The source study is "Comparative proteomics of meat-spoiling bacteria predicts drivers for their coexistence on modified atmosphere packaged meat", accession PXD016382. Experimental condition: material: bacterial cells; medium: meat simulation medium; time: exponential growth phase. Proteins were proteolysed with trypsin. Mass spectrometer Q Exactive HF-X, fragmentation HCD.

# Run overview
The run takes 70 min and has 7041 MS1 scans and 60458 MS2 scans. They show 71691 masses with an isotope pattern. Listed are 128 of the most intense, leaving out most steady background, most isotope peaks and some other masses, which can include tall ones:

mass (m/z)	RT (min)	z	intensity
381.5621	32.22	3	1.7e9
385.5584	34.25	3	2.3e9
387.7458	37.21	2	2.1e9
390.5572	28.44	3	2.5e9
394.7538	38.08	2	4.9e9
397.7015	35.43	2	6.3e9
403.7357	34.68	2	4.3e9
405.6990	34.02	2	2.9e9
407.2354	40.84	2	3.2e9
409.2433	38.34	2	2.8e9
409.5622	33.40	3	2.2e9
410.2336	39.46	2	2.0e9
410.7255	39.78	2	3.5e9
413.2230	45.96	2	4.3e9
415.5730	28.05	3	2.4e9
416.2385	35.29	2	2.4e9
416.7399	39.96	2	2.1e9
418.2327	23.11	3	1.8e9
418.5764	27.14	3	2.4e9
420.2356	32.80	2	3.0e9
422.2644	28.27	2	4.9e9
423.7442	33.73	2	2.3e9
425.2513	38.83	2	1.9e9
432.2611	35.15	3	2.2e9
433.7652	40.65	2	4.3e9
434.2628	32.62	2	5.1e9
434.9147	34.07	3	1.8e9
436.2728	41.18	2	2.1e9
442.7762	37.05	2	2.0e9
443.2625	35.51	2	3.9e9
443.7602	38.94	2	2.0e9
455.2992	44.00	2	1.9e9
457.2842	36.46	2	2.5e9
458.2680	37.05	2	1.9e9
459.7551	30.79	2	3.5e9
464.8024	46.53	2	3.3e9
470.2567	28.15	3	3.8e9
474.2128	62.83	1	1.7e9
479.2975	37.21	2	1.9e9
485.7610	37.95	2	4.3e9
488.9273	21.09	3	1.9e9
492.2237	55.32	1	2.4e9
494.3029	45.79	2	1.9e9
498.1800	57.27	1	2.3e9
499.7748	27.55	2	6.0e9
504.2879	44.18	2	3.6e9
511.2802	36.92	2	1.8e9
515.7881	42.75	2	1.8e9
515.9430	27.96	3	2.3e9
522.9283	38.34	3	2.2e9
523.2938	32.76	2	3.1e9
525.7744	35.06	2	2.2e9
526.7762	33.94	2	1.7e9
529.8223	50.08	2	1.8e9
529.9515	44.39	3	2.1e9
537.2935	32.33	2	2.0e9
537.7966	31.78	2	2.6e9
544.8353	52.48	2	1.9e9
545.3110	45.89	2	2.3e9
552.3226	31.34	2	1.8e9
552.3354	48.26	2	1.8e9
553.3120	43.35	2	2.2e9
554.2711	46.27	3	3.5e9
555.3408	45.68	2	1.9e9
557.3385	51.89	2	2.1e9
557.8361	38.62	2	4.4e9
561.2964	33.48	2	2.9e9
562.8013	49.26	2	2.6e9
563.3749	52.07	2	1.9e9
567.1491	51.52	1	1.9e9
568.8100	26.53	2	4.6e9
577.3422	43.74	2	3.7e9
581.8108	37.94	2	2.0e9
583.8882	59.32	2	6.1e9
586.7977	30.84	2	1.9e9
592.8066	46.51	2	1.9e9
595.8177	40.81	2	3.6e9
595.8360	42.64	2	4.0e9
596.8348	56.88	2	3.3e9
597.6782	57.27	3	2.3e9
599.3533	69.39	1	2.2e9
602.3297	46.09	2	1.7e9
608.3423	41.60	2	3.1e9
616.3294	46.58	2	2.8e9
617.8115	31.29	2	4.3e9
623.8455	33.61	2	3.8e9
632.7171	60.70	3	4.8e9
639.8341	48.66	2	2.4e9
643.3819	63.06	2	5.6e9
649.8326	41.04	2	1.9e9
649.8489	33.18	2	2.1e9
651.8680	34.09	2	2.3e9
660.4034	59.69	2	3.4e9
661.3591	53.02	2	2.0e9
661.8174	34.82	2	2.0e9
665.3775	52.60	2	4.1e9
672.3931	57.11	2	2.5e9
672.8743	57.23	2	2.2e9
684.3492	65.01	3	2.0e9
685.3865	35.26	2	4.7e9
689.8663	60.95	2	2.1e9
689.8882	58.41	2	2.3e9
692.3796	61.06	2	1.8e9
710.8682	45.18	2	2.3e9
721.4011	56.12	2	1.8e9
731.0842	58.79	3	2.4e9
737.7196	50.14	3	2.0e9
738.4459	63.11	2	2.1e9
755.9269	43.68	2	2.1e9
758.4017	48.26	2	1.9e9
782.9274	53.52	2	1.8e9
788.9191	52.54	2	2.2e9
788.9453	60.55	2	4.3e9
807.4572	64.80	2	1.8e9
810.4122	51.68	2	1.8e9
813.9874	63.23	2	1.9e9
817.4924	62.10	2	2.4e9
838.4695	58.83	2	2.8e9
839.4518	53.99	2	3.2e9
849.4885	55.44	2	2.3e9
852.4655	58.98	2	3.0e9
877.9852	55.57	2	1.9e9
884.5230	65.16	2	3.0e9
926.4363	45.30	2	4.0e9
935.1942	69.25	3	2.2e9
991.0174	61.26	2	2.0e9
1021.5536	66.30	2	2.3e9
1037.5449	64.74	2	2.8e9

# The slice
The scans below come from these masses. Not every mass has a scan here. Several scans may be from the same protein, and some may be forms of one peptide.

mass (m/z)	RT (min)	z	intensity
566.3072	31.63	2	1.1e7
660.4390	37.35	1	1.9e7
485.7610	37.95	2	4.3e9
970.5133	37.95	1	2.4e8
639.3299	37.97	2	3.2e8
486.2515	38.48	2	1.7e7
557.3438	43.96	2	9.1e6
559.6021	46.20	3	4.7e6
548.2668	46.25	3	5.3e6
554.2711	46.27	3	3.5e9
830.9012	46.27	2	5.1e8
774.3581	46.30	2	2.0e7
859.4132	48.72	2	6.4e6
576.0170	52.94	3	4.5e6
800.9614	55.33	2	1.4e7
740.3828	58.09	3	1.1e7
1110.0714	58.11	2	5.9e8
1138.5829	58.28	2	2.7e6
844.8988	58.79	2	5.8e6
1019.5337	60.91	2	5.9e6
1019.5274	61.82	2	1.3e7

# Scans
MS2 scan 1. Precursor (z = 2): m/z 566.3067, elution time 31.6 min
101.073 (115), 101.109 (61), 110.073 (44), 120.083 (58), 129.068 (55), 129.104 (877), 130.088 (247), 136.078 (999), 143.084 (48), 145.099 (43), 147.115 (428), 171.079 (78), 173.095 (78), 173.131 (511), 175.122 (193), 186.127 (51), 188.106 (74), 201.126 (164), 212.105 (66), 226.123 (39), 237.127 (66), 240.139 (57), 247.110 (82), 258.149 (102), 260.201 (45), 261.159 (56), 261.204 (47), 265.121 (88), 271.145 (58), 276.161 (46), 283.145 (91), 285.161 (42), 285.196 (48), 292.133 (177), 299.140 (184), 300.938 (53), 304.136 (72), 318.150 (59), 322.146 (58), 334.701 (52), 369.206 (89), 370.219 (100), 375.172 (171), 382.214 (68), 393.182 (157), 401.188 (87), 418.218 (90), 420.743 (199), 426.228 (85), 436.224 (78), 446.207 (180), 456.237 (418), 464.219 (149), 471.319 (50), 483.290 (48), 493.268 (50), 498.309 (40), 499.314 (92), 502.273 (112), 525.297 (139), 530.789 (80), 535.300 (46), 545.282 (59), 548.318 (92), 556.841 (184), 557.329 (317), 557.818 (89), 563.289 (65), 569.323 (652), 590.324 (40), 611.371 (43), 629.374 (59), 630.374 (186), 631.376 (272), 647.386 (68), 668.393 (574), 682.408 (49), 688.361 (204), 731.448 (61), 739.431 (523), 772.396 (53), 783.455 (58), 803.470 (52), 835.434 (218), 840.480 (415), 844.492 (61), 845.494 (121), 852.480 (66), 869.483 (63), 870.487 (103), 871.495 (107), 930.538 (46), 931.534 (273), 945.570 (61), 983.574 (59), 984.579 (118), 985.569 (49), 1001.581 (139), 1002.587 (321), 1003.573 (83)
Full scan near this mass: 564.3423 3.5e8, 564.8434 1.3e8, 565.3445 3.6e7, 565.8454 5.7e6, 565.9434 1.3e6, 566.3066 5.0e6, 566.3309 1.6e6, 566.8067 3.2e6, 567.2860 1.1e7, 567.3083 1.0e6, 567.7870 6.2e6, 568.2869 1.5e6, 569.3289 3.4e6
First choice: AGYTAVISH(cam)R, probability 90%
Peak annotations: 101.07: a2, 110.07: immonium H, 129.07: b2, 136.08: immonium Y, 175.12: y1, 292.13: b3, 304.14: internal GYT-H2O, 322.15: internal GYT, 334.70: y5++, 369.21: y2, 370.22: y6++, 375.17: b4-H2O, 393.18: b4, 420.74: y7++, 436.22: a5, 446.21: b5-H2O, 456.24: y3, 464.22: b5, 493.27: y8-H2O++, 502.27: y8++, 530.79: y9++, 545.28: b6-H2O, 563.29: b6, 569.32: y4, 668.39: y5, 739.43: y6, 840.48: y7

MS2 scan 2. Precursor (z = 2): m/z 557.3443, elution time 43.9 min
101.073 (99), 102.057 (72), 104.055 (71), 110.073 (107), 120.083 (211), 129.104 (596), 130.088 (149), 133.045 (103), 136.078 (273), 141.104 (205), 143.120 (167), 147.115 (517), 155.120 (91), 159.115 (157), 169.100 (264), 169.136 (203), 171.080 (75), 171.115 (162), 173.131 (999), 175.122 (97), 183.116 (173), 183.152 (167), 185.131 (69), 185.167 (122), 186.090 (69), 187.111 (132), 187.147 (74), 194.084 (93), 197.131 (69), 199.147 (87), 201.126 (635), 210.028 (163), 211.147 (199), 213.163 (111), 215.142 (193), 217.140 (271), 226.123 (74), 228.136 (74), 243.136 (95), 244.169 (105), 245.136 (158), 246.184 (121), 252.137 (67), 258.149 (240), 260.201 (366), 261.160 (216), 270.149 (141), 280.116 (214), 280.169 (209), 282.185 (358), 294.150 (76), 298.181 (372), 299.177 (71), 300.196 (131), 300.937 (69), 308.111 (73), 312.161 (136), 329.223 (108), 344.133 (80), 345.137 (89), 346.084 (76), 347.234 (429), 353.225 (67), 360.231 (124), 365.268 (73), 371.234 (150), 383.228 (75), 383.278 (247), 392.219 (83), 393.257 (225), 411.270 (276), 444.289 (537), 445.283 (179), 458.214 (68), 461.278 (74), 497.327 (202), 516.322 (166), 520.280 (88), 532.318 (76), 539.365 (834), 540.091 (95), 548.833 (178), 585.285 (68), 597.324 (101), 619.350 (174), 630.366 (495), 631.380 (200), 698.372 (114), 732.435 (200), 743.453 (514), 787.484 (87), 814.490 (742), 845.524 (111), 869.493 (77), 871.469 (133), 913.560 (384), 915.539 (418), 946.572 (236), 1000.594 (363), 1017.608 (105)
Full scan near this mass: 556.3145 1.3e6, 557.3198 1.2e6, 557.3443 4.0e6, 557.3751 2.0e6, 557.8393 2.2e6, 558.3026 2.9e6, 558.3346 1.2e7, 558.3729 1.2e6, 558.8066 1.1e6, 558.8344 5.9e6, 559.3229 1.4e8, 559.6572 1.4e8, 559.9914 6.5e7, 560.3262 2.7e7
First choice: ISVALNAGQIK, probability 99%
Peak annotations: 101.07: immonium Q, 129.10: y1-H2O, 130.09: y1-NH3, 147.12: y1, 173.13: a2, 183.12: b2-H2O, 201.13: b2, 258.15: internal SVA, 260.20: y2, 282.19: b3-H2O, 299.18: internal ALN, 300.20: b3, 353.23: b4-H2O, 371.23: b4, 445.28: y4, 516.32: y5, 548.83: p-NH3++, 630.37: y6, 743.45: y7, 814.49: y8, 913.56: y9, 1000.59: y10

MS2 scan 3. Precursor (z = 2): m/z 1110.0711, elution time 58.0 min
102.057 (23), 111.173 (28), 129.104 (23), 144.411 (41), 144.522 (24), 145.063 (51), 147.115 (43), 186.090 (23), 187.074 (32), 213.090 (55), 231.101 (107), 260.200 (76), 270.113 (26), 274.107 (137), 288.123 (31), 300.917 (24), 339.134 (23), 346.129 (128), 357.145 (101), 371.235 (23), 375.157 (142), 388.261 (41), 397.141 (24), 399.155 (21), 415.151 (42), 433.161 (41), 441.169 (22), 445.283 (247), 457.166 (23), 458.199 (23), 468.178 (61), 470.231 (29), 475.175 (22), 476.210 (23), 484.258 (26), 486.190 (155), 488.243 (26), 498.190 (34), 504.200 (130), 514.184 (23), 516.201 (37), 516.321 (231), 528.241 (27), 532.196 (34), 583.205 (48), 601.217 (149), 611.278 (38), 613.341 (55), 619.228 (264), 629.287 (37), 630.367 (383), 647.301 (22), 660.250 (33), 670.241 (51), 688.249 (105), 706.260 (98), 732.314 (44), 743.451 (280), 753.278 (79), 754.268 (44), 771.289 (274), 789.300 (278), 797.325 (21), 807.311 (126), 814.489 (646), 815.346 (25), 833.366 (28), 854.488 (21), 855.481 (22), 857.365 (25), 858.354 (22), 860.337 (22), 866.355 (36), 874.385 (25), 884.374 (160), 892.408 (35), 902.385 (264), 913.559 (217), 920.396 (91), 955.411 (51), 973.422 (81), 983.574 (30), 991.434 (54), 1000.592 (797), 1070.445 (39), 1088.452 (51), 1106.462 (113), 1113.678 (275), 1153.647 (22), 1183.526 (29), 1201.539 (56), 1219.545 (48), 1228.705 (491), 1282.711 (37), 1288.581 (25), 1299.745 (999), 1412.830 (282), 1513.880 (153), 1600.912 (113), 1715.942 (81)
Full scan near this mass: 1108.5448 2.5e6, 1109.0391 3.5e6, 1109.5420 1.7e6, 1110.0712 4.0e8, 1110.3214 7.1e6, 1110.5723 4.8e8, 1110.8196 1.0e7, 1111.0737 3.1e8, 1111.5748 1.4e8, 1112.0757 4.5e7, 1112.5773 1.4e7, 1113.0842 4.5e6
Compared with scan 2, the neutral mass is about 1105.45 Da heavier. Recurring here: that scan's y2, y4, y5, y6, y7, y8, y9 and y10.
First choice: SGETEDSTIADISVALNAGQIK, probability 99%
Peak annotations: 102.06: immonium E, 129.10: y1-H2O, 145.06: b2, 147.12: y1, 186.09: internal NA, 187.07: internal GE, 213.09: internal ET-H2O, 231.10: internal ET, 260.20: y2, 270.11: internal GET-H2O, 274.11: b3, 288.12: internal GET, 346.13: internal TED, 357.15: b4-H2O, 371.24: y3-NH3, 375.16: b4, 388.26: y3, 433.16: internal TEDS, 445.28: y4, 475.18: internal ETED, 486.19: b5-H2O, 504.20: b5, 516.32: y5, 601.22: b6-H2O, 613.34: y6-NH3, 619.23: b6, 630.37: y6, 688.25: b7-H2O, 706.26: b7, 743.45: y7, 789.30: b8-H2O, 807.31: b8, 814.49: y8, 902.39: b9-H2O, 913.56: y9, 920.40: b9, 973.42: b10-H2O, 983.57: y10-NH3, 991.43: b10, 1000.59: y10, 1088.45: b11-H2O, 1106.46: b11, 1113.68: y11, 1201.54: b12-H2O, 1219.55: b12, 1228.71: y12, 1282.71: y13-NH3, 1288.58: b13-H2O, 1299.75: y13, 1412.83: y14, 1513.88: y15, 1600.91: y16, 1715.94: y17

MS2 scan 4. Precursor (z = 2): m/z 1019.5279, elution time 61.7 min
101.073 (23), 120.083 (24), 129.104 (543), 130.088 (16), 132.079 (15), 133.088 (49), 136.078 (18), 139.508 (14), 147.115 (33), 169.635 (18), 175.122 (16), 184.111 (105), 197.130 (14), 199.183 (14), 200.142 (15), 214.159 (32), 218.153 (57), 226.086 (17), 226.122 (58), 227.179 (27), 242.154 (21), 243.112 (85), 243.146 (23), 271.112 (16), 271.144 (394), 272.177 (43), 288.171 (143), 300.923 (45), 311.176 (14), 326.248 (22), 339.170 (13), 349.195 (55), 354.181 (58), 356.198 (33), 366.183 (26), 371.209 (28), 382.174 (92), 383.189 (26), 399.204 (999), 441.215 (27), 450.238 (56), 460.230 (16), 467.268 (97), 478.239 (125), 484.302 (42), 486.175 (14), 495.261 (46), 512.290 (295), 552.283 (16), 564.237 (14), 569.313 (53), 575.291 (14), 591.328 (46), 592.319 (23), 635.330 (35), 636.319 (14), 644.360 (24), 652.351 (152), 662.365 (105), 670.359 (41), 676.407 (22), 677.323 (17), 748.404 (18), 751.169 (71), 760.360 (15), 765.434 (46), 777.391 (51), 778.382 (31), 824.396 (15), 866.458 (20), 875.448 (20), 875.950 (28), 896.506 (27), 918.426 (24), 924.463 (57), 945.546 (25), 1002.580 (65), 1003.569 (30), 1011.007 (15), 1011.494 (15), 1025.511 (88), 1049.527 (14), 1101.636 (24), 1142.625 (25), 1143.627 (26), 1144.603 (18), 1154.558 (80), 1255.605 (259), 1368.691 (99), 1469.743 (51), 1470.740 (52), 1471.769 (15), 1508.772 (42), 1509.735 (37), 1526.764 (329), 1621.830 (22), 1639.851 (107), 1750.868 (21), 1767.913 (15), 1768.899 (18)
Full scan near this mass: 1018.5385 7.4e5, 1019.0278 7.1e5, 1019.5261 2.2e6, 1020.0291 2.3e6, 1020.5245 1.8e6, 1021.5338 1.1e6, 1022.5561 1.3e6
First choice: (cam)-VNQIGTLTETFDAIEMAK, probability 60%
Peak annotations: 101.07: immonium Q, 120.08: immonium F, 129.10: a1, 130.09: y1-NH3, 147.12: y1, 200.14: y2-H2O, 214.16: internal QI-CO, 218.15: y2, 242.15: internal QI, 243.11: internal NQ, 243.15: a2, 271.14: b2, 349.20: y3, 356.20: internal NQI, 371.21: a3, 382.17: b3-NH3, 399.20: b3, 460.23: y4-H2O, 478.24: y4, 495.26: b4-NH3, 512.29: b4, 552.28: b5-NH3, 569.31: b5, 591.33: y5, 644.36: y6-H2O, 652.35: b6-H2O, 662.37: y6, 670.36: b6, 760.36: y7-NH3, 765.43: b7-H2O, 777.39: y7, 875.45: y16-H2O++, 875.95: y16-NH3++, 924.46: y8, 1011.01: p-NH3++, 1025.51: y9, 1154.56: y10, 1255.61: y11, 1368.69: y12, 1469.74: y13, 1470.74: y13 13C, 1509.74: y14-NH3, 1526.76: y14, 1621.83: y15-H2O, 1639.85: y15, 1750.87: y16-NH3, 1767.91: y16

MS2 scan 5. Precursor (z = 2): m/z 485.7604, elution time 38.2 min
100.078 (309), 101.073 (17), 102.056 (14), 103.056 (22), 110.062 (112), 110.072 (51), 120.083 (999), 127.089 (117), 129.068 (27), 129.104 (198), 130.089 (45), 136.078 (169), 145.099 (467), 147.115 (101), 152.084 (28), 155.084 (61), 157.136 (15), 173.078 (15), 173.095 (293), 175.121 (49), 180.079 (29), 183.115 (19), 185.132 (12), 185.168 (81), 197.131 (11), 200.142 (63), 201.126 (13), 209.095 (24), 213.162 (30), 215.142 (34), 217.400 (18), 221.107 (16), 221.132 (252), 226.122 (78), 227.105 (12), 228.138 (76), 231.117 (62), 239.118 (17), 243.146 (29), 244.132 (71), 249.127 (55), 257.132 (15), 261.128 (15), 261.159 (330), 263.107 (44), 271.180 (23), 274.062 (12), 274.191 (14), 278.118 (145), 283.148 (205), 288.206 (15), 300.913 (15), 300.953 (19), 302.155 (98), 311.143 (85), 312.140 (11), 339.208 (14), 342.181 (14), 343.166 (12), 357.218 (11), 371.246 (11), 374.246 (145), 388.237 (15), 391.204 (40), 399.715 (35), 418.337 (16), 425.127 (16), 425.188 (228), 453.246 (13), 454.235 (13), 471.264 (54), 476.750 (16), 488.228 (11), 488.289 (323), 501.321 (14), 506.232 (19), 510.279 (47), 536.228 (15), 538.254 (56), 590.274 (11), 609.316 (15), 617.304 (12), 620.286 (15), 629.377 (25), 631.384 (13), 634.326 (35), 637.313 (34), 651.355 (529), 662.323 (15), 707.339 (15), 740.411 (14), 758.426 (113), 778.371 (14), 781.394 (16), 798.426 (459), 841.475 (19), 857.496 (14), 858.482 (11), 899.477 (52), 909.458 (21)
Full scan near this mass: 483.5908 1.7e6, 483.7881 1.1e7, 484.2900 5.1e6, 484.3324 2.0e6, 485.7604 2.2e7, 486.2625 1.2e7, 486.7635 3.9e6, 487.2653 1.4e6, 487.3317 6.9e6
First choice: ATFYNINK, probability 99%
Peak annotations: 120.08: immonium F, 129.10: y1-H2O, 130.09: y1-NH3, 136.08: immonium Y, 145.10: a2, 147.12: y1, 155.08: b2-H2O, 173.10: b2, 200.14: internal NI-CO, 221.13: internal TF-CO, 228.14: internal NI, 231.12: internal TF-H2O, 244.13: y2-NH3, 249.13: internal TF, 261.16: y2, 278.12: internal YN, 283.15: internal FY-CO, 302.16: b3-H2O, 311.14: internal FY, 342.18: internal NIN, 357.22: y3-NH3, 374.25: y3, 391.20: y6-NH3++, 399.72: y6++, 425.19: internal FYN, 471.26: y4-NH3, 476.75: p-H2O++, 488.29: y4, 634.33: y5-NH3, 651.36: y5, 781.39: y6-NH3, 798.43: y6, 899.48: y7

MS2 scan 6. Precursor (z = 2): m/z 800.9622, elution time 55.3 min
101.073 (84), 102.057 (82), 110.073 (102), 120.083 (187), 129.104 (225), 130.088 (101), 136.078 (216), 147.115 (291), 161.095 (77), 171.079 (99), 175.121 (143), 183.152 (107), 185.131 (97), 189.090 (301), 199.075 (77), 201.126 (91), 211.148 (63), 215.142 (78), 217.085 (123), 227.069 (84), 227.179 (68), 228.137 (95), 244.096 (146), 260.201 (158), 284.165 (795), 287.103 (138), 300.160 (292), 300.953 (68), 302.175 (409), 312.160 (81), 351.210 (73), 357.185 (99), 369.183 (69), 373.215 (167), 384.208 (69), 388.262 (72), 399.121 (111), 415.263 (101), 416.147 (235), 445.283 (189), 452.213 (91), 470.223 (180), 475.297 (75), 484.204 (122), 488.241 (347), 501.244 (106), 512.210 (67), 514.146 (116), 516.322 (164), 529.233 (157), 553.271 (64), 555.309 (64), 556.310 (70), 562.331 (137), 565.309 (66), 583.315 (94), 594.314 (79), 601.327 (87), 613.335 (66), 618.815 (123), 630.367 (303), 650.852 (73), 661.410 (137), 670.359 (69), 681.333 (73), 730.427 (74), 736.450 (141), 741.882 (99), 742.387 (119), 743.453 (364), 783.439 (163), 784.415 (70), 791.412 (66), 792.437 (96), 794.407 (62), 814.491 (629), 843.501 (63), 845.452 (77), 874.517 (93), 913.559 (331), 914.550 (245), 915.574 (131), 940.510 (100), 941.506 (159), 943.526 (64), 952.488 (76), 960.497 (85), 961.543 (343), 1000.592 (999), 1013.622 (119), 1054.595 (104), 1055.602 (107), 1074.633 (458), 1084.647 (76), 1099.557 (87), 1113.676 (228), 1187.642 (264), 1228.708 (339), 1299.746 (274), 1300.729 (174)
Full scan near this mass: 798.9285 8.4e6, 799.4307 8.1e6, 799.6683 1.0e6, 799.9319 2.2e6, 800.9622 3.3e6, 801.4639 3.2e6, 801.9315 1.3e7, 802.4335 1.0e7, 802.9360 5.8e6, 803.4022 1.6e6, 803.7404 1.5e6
Relative to scan 2, this peptide measures about 487.24 Da heavier. The peaks in common include that scan's y2, y4, y5, y6, y7, y8, y9 and y10.
First choice: STIADISVALNAGQIK, probability 99%
Peak annotations: 101.07: immonium Q, 129.10: y1-H2O, 130.09: y1-NH3, 147.12: y1, 161.10: a2, 171.08: b2-H2O, 185.13: internal IA, 189.09: b2, 201.13: internal IS, 215.14: internal TI, 228.14: internal LN, 260.20: y2, 284.17: b3-H2O, 300.16: internal IAD, 302.18: b3, 373.22: b4, 388.26: y3, 445.28: y4, 488.24: b5, 516.32: y5, 583.32: b6-H2O, 601.33: b6, 613.34: y6-NH3, 630.37: y6, 743.45: y7, 814.49: y8, 913.56: y9, 1000.59: y10, 1113.68: y11, 1228.71: y12, 1299.75: y13

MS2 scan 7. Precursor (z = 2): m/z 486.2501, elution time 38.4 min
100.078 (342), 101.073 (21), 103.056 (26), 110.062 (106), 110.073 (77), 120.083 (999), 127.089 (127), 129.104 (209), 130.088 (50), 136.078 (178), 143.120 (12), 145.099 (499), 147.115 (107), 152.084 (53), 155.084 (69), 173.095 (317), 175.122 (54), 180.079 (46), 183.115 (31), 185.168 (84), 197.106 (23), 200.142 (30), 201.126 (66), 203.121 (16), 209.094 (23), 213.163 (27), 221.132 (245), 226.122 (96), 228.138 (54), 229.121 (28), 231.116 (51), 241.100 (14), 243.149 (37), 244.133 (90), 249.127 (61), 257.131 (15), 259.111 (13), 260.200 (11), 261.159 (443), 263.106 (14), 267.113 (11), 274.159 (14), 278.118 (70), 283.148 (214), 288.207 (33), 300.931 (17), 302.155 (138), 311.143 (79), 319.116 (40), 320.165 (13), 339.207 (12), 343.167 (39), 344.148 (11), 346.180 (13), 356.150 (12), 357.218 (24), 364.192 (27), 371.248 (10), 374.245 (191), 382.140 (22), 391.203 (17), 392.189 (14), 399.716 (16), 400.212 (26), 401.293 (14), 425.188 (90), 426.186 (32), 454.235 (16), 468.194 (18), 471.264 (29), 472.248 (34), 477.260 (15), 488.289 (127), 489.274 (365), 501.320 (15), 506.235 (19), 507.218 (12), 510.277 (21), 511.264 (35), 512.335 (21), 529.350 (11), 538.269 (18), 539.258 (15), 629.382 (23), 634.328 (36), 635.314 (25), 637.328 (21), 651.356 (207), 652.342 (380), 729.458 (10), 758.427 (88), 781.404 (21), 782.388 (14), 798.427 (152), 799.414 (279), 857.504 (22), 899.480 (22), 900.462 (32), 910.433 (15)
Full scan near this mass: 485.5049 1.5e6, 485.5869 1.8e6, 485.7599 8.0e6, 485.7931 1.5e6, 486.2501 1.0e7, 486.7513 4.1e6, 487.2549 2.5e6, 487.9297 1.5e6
Against scan 5, the neutral mass is about 0.98 Da heavier. Recurring here: scan 5's b2, y1, y2 and y3. Shifted by that mass, divided by the ion's charge: that scan's y4 to 489.27, y5 to 652.34, y6 to 799.41, y6++ to 400.21, y7 to 900.46.
First choice: ATFYN(deam)INK, probability 98%
Peak annotations: 120.08: immonium F, 129.10: y1-H2O, 130.09: y1-NH3, 136.08: immonium Y, 145.10: a2, 147.12: y1, 155.08: b2-H2O, 173.10: b2, 200.14: internal IN-CO, 201.13: internal N(deam)I-CO, 221.13: internal TF-CO, 228.14: internal IN, 229.12: internal N(deam)I, 231.12: internal TF-H2O, 243.15: y2-H2O, 244.13: y2-NH3, 249.13: internal TF, 261.16: y2, 283.15: internal FY-CO, 302.16: b3-H2O, 311.14: internal FY, 320.17: b3, 343.17: internal N(deam)IN, 357.22: y3-NH3, 374.25: y3, 392.19: internal YN(deam)I, 400.21: y6++, 471.26: y4-H2O, 472.25: y4-NH3, 489.27: y4, 506.24: internal YN(deam)IN, 539.26: internal FYN(deam)I, 635.31: y5-NH3, 652.34: y5, 782.39: y6-NH3, 799.41: y6, 900.46: y7

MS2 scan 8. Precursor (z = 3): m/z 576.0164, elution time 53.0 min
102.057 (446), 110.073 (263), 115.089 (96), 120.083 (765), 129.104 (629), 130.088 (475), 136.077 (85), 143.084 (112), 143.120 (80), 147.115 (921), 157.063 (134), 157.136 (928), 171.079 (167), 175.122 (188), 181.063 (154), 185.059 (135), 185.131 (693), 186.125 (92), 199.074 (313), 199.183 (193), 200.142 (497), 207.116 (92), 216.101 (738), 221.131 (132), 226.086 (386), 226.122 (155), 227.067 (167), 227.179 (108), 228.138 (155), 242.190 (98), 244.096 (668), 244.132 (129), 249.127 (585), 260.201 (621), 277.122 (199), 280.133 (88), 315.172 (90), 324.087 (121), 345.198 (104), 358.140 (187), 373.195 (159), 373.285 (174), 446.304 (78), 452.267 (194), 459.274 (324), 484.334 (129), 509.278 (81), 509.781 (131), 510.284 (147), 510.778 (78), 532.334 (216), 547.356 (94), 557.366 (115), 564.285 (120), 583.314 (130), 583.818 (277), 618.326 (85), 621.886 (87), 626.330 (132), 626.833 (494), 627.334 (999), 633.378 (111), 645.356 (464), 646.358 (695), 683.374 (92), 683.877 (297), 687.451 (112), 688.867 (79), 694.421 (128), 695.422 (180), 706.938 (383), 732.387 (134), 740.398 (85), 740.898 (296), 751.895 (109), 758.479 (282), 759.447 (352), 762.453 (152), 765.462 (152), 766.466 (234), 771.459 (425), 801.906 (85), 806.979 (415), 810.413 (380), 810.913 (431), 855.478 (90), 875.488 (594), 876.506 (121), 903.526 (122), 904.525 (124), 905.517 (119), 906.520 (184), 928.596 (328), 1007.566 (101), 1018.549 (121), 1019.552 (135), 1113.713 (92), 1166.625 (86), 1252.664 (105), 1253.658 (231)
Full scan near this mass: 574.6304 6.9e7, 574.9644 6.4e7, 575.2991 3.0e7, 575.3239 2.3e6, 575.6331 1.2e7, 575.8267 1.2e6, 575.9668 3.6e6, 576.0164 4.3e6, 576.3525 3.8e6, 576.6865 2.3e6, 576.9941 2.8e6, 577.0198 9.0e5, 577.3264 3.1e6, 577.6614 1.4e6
First choice: LAEGIEK(cam)GIANSILIK, probability 75%
Peak annotations: 102.06: immonium E, 129.10: y1-H2O, 130.09: y1-NH3, 147.12: y1, 157.14: a2, 185.13: b2, 242.19: y2-H2O, 260.20: y2, 315.17: internal NSI, 373.29: y3, 557.37: y10++, 621.89: y11++, 687.45: y6, 706.94: y13++, 762.45: y14-H2O++, 771.46: y14++, 806.98: y15++, 855.48: b8, 928.60: y9, 1113.71: y10

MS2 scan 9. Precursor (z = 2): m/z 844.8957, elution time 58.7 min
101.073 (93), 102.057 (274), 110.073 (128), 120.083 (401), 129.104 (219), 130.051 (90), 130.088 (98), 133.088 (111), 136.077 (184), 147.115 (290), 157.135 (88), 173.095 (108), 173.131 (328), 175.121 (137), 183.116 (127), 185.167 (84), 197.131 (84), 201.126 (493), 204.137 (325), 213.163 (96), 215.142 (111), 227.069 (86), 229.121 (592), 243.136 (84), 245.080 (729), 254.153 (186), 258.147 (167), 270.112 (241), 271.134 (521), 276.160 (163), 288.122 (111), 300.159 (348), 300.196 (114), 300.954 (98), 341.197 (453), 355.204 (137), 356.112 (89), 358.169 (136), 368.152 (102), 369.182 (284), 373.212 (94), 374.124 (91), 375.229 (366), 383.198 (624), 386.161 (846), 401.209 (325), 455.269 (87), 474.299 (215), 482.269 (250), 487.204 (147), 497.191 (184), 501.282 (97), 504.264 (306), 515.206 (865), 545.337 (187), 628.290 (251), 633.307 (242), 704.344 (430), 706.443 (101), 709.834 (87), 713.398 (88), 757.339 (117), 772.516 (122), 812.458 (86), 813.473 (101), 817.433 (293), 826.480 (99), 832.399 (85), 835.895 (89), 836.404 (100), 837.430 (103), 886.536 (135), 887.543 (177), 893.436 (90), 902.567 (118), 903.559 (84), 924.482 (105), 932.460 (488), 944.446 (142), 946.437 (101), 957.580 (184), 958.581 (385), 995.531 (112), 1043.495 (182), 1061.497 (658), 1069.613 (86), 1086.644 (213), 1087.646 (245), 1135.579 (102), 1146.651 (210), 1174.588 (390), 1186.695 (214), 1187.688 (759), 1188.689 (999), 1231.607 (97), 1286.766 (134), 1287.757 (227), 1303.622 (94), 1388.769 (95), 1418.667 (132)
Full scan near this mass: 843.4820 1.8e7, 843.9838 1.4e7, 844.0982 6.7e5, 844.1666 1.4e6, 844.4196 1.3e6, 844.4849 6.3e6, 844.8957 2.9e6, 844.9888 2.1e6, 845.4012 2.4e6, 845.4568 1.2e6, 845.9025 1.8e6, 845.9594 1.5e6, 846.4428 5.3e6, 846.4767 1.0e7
First choice: (fo)-IEDELEDLAEYHGK, probability 85%
Peak annotations: 102.06: immonium E, 110.07: immonium H, 129.10: y1-H2O, 130.09: y1-NH3, 136.08: immonium Y, 147.12: y1, 204.14: y2, 243.14: a2, 271.13: b2, 300.16: internal DLA, 341.20: y3, 356.11: internal EDE-H2O, 358.17: a3, 368.15: b3-H2O, 374.12: internal EDE, 386.16: b3, 487.20: internal EYHG, 497.19: b4-H2O, 504.26: y4, 515.21: b4, 628.29: b5, 633.31: y5, 704.34: y6, 709.83: y12++, 757.34: b6, 817.43: y7, 835.90: p-H2O++, 836.40: p-H2O++ 13C, 932.46: y8, 1043.50: y9-H2O, 1061.50: y9, 1174.59: y10, 1303.62: y11, 1418.67: y12

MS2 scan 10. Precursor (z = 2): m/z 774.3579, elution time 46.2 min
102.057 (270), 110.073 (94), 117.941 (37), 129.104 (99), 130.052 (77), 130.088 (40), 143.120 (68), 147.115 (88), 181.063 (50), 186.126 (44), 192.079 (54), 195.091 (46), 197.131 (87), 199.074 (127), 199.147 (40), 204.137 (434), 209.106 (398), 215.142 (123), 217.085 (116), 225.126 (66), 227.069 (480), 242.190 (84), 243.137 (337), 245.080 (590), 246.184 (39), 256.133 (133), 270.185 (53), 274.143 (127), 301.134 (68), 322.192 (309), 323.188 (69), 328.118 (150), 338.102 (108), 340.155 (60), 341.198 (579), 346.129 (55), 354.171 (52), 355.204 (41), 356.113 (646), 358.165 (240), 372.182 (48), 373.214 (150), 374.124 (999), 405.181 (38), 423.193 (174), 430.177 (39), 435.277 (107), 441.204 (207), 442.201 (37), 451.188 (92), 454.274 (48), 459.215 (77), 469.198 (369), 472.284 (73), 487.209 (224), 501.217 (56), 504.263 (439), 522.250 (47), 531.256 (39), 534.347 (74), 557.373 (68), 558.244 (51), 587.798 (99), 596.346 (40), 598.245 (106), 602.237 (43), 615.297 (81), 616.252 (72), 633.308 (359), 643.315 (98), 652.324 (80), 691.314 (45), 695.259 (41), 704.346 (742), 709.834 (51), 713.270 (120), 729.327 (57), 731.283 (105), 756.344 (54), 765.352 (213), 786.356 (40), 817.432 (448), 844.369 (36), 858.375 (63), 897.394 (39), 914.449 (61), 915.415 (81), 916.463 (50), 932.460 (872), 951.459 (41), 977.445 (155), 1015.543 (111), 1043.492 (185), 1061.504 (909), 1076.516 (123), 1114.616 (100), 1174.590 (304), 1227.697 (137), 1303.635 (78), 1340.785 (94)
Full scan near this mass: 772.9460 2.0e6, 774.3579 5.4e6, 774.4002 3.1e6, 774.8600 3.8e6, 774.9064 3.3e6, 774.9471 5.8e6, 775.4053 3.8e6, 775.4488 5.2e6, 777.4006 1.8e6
Against scan 9, this peptide measures about 141.08 Da lighter. Shared peaks include scan 9's y5, y6, y7, y8, y9, y10, y11 and y12++. Shifted by that mass: scan 9's b3 to 245.08 (b2 here), b4 to 374.12 (b3 here), b5 to 487.21 (b4 here), b6 to 616.25 (b5 here).
First choice: EDELEDLAEYHGK, probability 99%
Peak annotations: 102.06: a1, 110.07: immonium H, 129.10: y1-H2O, 130.09: y1-NH3, 147.12: y1, 186.13: y2-H2O, 195.09: internal HG, 204.14: y2, 215.14: internal EL-CO, 217.09: a2, 225.13: internal EL-H2O, 227.07: b2-H2O, 243.14: internal EL, 245.08: b2, 301.13: internal YH, 323.19: y3-H2O, 340.16: internal DEL-H2O, 341.20: y3, 346.13: a3, 354.17: internal ELE-H2O, 356.11: b3-H2O, 358.17: internal DEL, 372.18: internal ELE, 374.12: b3, 430.18: internal EYH, 459.22: a4, 469.20: b4-H2O, 487.21: b4, 501.22: internal AEYH, 504.26: y4, 522.25: y9-H2O++, 531.26: y9++, 587.80: y10++, 598.25: b5-H2O, 615.30: y5-H2O, 616.25: b5, 633.31: y5, 643.32: y11-H2O++, 652.32: y11++, 704.35: y6, 709.83: y12++, 713.27: b6-H2O, 731.28: b6, 765.35: p-H2O++, 817.43: y7, 844.37: b7, 897.39: b8-H2O, 914.45: y8-H2O, 915.42: b8, 932.46: y8, 1043.49: y9-H2O, 1061.50: y9, 1174.59: y10, 1303.64: y11

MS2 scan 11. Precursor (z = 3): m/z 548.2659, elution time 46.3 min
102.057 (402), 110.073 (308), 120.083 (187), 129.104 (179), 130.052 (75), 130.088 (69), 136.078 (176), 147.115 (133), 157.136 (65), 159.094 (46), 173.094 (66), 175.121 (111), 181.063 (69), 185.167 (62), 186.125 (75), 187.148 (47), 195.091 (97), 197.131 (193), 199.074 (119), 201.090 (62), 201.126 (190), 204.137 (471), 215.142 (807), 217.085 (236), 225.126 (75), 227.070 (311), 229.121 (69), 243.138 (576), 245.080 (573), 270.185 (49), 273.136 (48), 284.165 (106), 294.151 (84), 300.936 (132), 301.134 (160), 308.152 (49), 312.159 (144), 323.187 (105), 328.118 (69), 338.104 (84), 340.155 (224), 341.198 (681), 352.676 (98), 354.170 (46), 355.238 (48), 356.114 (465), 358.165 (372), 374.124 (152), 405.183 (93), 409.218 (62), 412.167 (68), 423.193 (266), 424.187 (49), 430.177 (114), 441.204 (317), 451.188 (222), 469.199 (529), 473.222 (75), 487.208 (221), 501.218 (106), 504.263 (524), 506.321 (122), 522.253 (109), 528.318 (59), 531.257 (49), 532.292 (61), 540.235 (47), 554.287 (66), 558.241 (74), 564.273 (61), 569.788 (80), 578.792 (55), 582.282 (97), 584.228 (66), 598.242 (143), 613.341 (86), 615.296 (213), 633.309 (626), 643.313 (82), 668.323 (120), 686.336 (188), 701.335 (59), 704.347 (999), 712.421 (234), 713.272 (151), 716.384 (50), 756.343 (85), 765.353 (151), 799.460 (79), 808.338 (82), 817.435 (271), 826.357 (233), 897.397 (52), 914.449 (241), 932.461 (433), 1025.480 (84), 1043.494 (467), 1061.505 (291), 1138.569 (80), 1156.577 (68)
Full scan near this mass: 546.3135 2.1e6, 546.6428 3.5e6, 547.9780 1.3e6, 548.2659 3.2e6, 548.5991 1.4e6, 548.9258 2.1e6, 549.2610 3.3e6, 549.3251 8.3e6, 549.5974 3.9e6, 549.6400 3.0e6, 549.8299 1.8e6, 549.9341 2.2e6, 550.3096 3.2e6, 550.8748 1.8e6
Against scan 9, this peptide measures about 46.00 Da lighter. Shared peaks include that scan's y1, y2, y3, y4, y5, y6, y7 and y8.
First choice: IEDELE(-h2o)DLAEYHGK, probability 55%; else IEDELED(-h2o)LAEYHGK, probability 25%
Peak annotations (top candidate): 102.06: immonium E, 110.07: immonium H, 129.10: y1-H2O, 130.09: y1-NH3, 136.08: immonium Y, 147.12: y1, 173.09: internal AE-CO, 186.13: y2-H2O, 195.09: internal HG, 199.07: internal E(-h2o)D-CO, 201.09: internal AE, 201.13: internal DL-CO, 204.14: y2, 215.14: a2, 217.09: internal ED-CO, 225.13: b2-H2O, 227.07: internal E(-h2o)D, 229.12: internal DL, 243.14: b2, 245.08: internal ED, 273.14: internal YH-CO, 301.13: internal YH, 308.15: y5-H2O++, 323.19: y3-H2O, 340.16: b3-H2O, 341.20: y3, 352.68: y6++, 354.17: internal ELE(-h2o), 356.11: internal EDE-H2O, 358.17: b3, 374.12: internal EDE, 409.22: y7++, 412.17: internal EYH-H2O, 430.18: internal EYH, 469.20: b4-H2O, 487.21: b4, 501.22: internal AEYH, 504.26: y4, 522.25: y9++, 569.79: y10-H2O++, 578.79: y10++, 582.28: b5-H2O, 615.30: y5-H2O, 633.31: y5, 643.31: y11++, 686.34: y6-H2O, 704.35: y6, 756.34: y13-H2O++, 765.35: y13++, 817.44: y7, 826.36: b7, 914.45: y8-H2O, 932.46: y8, 1025.48: y9-H2O, 1043.49: y9, 1138.57: y10-H2O, 1156.58: y10

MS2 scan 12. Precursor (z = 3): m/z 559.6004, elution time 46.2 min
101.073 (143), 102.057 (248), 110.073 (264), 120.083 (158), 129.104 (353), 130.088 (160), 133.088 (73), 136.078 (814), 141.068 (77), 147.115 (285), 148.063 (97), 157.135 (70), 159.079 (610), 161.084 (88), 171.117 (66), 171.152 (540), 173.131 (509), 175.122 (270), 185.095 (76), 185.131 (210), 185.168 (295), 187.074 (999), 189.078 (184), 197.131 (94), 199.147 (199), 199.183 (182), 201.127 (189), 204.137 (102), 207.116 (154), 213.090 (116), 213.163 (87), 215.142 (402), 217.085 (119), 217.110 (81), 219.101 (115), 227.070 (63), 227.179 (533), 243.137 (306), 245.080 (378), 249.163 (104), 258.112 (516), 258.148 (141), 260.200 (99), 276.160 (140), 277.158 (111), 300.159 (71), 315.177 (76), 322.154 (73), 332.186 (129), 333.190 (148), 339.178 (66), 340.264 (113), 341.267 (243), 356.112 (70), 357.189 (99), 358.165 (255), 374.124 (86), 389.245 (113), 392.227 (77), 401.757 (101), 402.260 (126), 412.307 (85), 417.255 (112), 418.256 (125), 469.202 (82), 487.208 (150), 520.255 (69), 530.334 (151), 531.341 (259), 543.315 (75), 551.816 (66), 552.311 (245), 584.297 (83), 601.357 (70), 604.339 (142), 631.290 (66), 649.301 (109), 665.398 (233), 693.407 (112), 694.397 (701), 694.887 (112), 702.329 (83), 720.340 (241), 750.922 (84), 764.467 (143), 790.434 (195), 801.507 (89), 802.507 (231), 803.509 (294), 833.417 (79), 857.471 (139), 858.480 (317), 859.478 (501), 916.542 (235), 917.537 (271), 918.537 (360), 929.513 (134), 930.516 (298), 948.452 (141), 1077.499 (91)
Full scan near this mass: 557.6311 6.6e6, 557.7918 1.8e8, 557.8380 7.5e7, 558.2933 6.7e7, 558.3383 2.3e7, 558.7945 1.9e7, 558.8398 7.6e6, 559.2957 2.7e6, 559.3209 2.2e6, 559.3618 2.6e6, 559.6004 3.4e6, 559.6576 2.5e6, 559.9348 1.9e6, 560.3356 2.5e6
Relative to scan 10, the neutral mass is about 129.08 Da heavier. Shared peaks include scan 10's y1 and y2. Shifted by that mass: that scan's y6 to 833.42 (y7 here).
First choice: IEDELEDLAEYH(ox)GK, probability 75%
Peak annotations: 102.06: immonium E, 110.07: immonium H, 129.10: y1-H2O, 130.09: y1-NH3, 136.08: immonium Y, 147.12: y1, 204.14: y2, 215.14: a2, 243.14: b2, 357.19: y3, 358.17: b3, 469.20: b4-H2O, 487.21: b4, 520.26: y4, 631.29: y5-H2O, 649.30: y5, 702.33: y6-H2O, 720.34: y6, 833.42: y7, 948.45: y8, 1077.50: y9

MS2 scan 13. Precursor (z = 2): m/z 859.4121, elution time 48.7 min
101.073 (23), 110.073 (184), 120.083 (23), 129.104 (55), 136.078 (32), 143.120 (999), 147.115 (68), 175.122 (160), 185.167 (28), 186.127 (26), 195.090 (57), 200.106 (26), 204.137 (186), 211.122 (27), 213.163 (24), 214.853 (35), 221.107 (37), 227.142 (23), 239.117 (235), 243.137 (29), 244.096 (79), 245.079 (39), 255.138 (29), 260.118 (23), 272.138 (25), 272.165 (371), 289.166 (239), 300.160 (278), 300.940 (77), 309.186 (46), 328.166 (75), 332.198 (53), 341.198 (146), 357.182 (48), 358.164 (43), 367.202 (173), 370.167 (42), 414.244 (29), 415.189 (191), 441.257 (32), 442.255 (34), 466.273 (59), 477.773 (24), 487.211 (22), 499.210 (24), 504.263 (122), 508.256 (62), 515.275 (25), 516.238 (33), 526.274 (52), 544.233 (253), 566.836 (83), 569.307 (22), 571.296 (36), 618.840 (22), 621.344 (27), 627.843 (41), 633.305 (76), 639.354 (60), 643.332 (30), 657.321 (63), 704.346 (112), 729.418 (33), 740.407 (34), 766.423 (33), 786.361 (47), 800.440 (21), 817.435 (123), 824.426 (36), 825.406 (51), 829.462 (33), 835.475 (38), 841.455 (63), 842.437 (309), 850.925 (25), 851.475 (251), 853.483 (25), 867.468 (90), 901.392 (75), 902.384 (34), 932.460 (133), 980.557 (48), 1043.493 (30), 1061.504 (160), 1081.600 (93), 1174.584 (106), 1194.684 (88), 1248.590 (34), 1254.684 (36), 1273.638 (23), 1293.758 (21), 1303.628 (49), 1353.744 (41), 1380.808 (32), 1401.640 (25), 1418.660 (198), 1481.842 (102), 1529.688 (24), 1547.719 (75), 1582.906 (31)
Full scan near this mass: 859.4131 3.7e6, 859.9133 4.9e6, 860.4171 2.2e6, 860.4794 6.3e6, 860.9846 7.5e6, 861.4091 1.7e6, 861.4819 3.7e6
Against scan 9, this peptide measures about 29.03 Da heavier. The peaks in common include that scan's y5, y6, y7, y8, y9, y10, y11 and y12. Moved by the same mass: that scan's b2 to 300.16, b3 to 415.19, b4 to 544.23, b5 to 657.32, b6 to 786.36.
First choice: (cam)-IEDELEDLAEYHGK, probability 70%
Peak annotations: 110.07: immonium H, 129.10: y1-H2O, 136.08: immonium Y, 143.12: a1, 147.12: y1, 186.13: y2-H2O, 195.09: internal HG, 204.14: y2, 243.14: internal EL, 245.08: internal ED, 272.17: a2, 300.16: b2, 341.20: y3, 358.16: internal DEL, 415.19: b3, 487.21: internal EDEL, 504.26: y4, 516.24: a4, 544.23: b4, 633.31: y5, 657.32: b5, 704.35: y6, 786.36: b6, 817.44: y7, 901.39: b7, 932.46: y8, 1043.49: y9-H2O, 1061.50: y9, 1174.58: y10, 1303.63: y11, 1401.64: y12-NH3, 1418.66: y12, 1529.69: y13-H2O, 1547.72: y13

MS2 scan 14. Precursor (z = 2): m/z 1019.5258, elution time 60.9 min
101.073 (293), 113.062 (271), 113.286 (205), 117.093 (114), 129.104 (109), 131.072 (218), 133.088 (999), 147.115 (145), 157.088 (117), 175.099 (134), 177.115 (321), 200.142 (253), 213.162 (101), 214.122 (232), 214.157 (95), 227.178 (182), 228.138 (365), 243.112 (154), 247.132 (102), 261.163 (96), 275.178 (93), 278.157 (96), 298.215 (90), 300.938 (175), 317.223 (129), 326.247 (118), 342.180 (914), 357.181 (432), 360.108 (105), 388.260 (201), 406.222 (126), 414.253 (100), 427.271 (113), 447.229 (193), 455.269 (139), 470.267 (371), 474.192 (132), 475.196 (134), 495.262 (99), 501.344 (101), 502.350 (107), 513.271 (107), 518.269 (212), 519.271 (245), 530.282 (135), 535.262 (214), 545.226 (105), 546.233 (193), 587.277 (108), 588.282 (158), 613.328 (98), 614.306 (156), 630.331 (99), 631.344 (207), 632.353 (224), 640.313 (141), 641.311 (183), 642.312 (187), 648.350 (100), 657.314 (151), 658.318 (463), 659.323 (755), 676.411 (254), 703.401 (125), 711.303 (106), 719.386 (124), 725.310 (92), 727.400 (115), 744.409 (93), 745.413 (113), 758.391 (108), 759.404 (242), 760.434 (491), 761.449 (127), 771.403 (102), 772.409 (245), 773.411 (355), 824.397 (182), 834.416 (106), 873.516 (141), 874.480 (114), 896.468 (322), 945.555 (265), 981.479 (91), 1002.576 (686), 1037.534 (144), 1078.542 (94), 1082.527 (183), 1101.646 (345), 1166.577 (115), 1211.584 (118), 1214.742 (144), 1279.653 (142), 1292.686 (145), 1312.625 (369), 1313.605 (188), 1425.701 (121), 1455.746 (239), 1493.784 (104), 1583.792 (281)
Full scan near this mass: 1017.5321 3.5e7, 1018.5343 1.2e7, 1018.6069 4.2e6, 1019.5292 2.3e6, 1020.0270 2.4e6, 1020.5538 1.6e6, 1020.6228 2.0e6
First choice: VNQIGTLTETFDAIEM(cam)AK, probability 70%
Peak annotations: 101.07: immonium Q, 129.10: y1-H2O, 147.12: y1, 200.14: y2-H2O, 214.12: b2, 342.18: b3, 406.22: y3, 427.27: a4, 455.27: b4, 495.26: b5-NH3, 535.26: y4, 613.33: b6, 630.33: y5-H2O, 648.35: y5, 719.39: y6, 834.42: y7, 981.48: y8, 1082.53: y9, 1211.58: y10, 1312.63: y11, 1425.70: y12, 1583.79: y14

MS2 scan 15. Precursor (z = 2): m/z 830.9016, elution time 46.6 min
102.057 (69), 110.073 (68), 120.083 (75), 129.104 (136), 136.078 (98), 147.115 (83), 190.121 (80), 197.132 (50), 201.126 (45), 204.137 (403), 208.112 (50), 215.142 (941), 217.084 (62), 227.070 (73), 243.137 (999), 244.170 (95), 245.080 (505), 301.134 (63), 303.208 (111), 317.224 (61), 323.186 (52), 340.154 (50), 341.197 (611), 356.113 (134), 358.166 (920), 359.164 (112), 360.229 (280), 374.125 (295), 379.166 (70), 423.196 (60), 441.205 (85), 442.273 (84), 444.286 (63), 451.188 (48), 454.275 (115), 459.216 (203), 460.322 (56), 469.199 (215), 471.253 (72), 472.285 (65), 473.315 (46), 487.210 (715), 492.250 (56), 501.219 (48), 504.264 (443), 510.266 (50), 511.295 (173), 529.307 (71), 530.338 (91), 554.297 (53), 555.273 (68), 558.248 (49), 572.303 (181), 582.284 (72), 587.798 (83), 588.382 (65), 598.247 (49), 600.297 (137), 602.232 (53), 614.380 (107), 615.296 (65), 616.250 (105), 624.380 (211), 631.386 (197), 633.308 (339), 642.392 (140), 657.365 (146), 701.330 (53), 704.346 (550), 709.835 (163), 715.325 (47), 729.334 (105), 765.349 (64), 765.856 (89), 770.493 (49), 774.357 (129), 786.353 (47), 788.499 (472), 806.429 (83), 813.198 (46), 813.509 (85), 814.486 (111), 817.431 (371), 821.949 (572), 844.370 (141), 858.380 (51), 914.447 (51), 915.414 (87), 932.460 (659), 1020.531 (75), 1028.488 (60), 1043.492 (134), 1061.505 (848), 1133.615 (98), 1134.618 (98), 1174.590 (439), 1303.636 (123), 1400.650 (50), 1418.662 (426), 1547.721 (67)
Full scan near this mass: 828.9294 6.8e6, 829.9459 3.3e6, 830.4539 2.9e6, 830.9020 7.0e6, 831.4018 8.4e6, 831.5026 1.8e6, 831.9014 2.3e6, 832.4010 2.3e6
Compared with scan 9, this peptide measures about 27.99 Da lighter. Shared peaks include scan 9's y6, y7, y8, y9, y10, y11, y12 and y12++. Moved by the same mass: scan 9's b3 to 358.17, b4 to 487.21, b5 to 600.30, b6 to 729.33.
First choice: IEDELEDLAEYHGK, probability 99%
Peak annotations: 102.06: immonium E, 110.07: immonium H, 129.10: y1-H2O, 136.08: immonium Y, 147.12: y1, 204.14: y2, 215.14: a2, 217.08: internal ED-CO, 227.07: internal ED-H2O, 243.14: b2, 245.08: internal ED, 301.13: internal YH, 323.19: y3-H2O, 340.15: b3-H2O, 341.20: y3, 356.11: internal EDE-H2O, 358.17: b3, 374.13: internal EDE, 459.22: a4, 469.20: b4-H2O, 471.25: internal LEDL, 487.21: b4, 501.22: internal AEYH, 504.26: y4, 572.30: a5, 582.28: b5-H2O, 587.80: y10++, 600.30: b5, 615.30: y5-H2O, 633.31: y5, 704.35: y6, 709.84: y12++, 729.33: b6, 765.35: y13-H2O++, 765.86: y13-H2O++ 13C, 774.36: y13++, 817.43: y7, 844.37: b7, 914.45: y8-H2O, 932.46: y8, 1028.49: b9, 1043.49: y9-H2O, 1061.51: y9, 1174.59: y10, 1303.64: y11, 1400.65: y12-H2O, 1418.66: y12, 1547.72: y13

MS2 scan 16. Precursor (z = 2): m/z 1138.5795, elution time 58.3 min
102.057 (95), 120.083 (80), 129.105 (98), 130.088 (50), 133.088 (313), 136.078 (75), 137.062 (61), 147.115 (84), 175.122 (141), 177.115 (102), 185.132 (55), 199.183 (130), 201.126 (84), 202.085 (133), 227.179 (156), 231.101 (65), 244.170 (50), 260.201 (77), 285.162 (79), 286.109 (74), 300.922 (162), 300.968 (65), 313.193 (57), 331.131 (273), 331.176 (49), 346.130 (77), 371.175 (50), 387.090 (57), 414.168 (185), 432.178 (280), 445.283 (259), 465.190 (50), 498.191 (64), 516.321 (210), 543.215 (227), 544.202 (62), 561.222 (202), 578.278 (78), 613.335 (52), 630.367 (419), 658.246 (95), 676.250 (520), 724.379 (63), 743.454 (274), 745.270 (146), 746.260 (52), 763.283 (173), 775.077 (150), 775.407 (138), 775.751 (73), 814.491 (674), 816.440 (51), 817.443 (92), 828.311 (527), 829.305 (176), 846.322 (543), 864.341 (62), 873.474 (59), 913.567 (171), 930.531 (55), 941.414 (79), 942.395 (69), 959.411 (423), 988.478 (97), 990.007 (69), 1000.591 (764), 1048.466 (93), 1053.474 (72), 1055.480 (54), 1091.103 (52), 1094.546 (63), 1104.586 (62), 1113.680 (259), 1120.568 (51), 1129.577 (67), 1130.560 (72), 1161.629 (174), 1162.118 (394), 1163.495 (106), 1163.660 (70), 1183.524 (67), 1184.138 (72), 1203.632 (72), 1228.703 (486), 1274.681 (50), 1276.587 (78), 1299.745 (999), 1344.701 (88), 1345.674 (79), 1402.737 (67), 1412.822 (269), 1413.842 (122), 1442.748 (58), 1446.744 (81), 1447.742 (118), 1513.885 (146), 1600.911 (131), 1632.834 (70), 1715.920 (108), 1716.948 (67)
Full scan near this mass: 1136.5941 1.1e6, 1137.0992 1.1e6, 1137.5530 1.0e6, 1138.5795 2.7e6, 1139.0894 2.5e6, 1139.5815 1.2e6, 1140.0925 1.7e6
Against scan 3, this peptide measures about 57.02 Da heavier. Recurring here: scan 3's y9, y10, y11, y12, y13, y14, y15 and y16. Moved by the same mass: scan 3's b2 to 202.09, b3 to 331.13, b4 to 432.18, b5 to 561.22, b6 to 676.25.
First choice: (cam)-SGETEDSTIADISVALNAGQIK, probability 70%
Peak annotations: 102.06: immonium E, 129.11: y1-H2O, 130.09: y1-NH3, 147.12: y1, 185.13: internal IA, 201.13: internal IS, 202.09: b2, 231.10: internal ET, 260.20: y2, 331.13: b3, 346.13: internal TED, 371.18: internal NAGQ, 414.17: b4-H2O, 432.18: b4, 445.28: y4, 516.32: y5, 543.22: b5-H2O, 561.22: b5, 613.34: y6-NH3, 630.37: y6, 658.25: b6-H2O, 676.25: b6, 743.45: y7, 745.27: b7-H2O, 763.28: b7, 814.49: y8, 846.32: b8-H2O, 864.34: b8, 913.57: y9, 959.41: b9-H2O, 1000.59: y10, 1048.47: b10, 1113.68: y11, 1129.58: p-H2O++, 1163.50: b11, 1228.70: y12, 1299.75: y13, 1412.82: y14, 1513.89: y15, 1600.91: y16

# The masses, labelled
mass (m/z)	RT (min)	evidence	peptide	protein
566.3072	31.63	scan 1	AGYTAVISH(cam)R	eno
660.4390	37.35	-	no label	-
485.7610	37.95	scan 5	ATFYNINK	eno
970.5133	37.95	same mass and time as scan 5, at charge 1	ATFYNINK	eno
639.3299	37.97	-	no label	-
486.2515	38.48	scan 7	ATFYN(deam)INK	eno
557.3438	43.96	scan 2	ISVALNAGQIK	eno
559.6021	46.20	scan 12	IEDELEDLAEYH(ox)GK (uncertain)	eno, if the peptide is right
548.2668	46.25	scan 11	IEDELE(-h2o)DLAEYHGK (uncertain)	eno, if the peptide is right
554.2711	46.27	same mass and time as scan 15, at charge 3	IEDELEDLAEYHGK	eno
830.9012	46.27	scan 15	IEDELEDLAEYHGK	eno
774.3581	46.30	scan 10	EDELEDLAEYHGK	eno
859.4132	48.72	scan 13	(cam)-IEDELEDLAEYHGK (uncertain)	eno, if the peptide is right
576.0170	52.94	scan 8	LAEGIEK(cam)GIANSILIK (uncertain)	eno, if the peptide is right
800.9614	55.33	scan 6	STIADISVALNAGQIK	eno
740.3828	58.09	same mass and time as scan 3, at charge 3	SGETEDSTIADISVALNAGQIK	eno
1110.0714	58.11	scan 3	SGETEDSTIADISVALNAGQIK	eno
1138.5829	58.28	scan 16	(cam)-SGETEDSTIADISVALNAGQIK (uncertain)	eno, if the peptide is right
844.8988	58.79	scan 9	(fo)-IEDELEDLAEYHGK	eno
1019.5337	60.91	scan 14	VNQIGTLTETFDAIEM(cam)AK (uncertain)	eno, if the peptide is right
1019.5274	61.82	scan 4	(cam)-VNQIGTLTETFDAIEMAK (uncertain)	eno, if the peptide is right

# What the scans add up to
- Scans 1, 2, 3, 5, 6, 7, 9, 10 and 15: 7 peptides of Enolase (eno, A0A1D2K5L8). These scans cover residues 360-391 and 410-431 of its 431 residues. Scans 4, 8, 11, 12, 13, 14 and 16 may belong here too.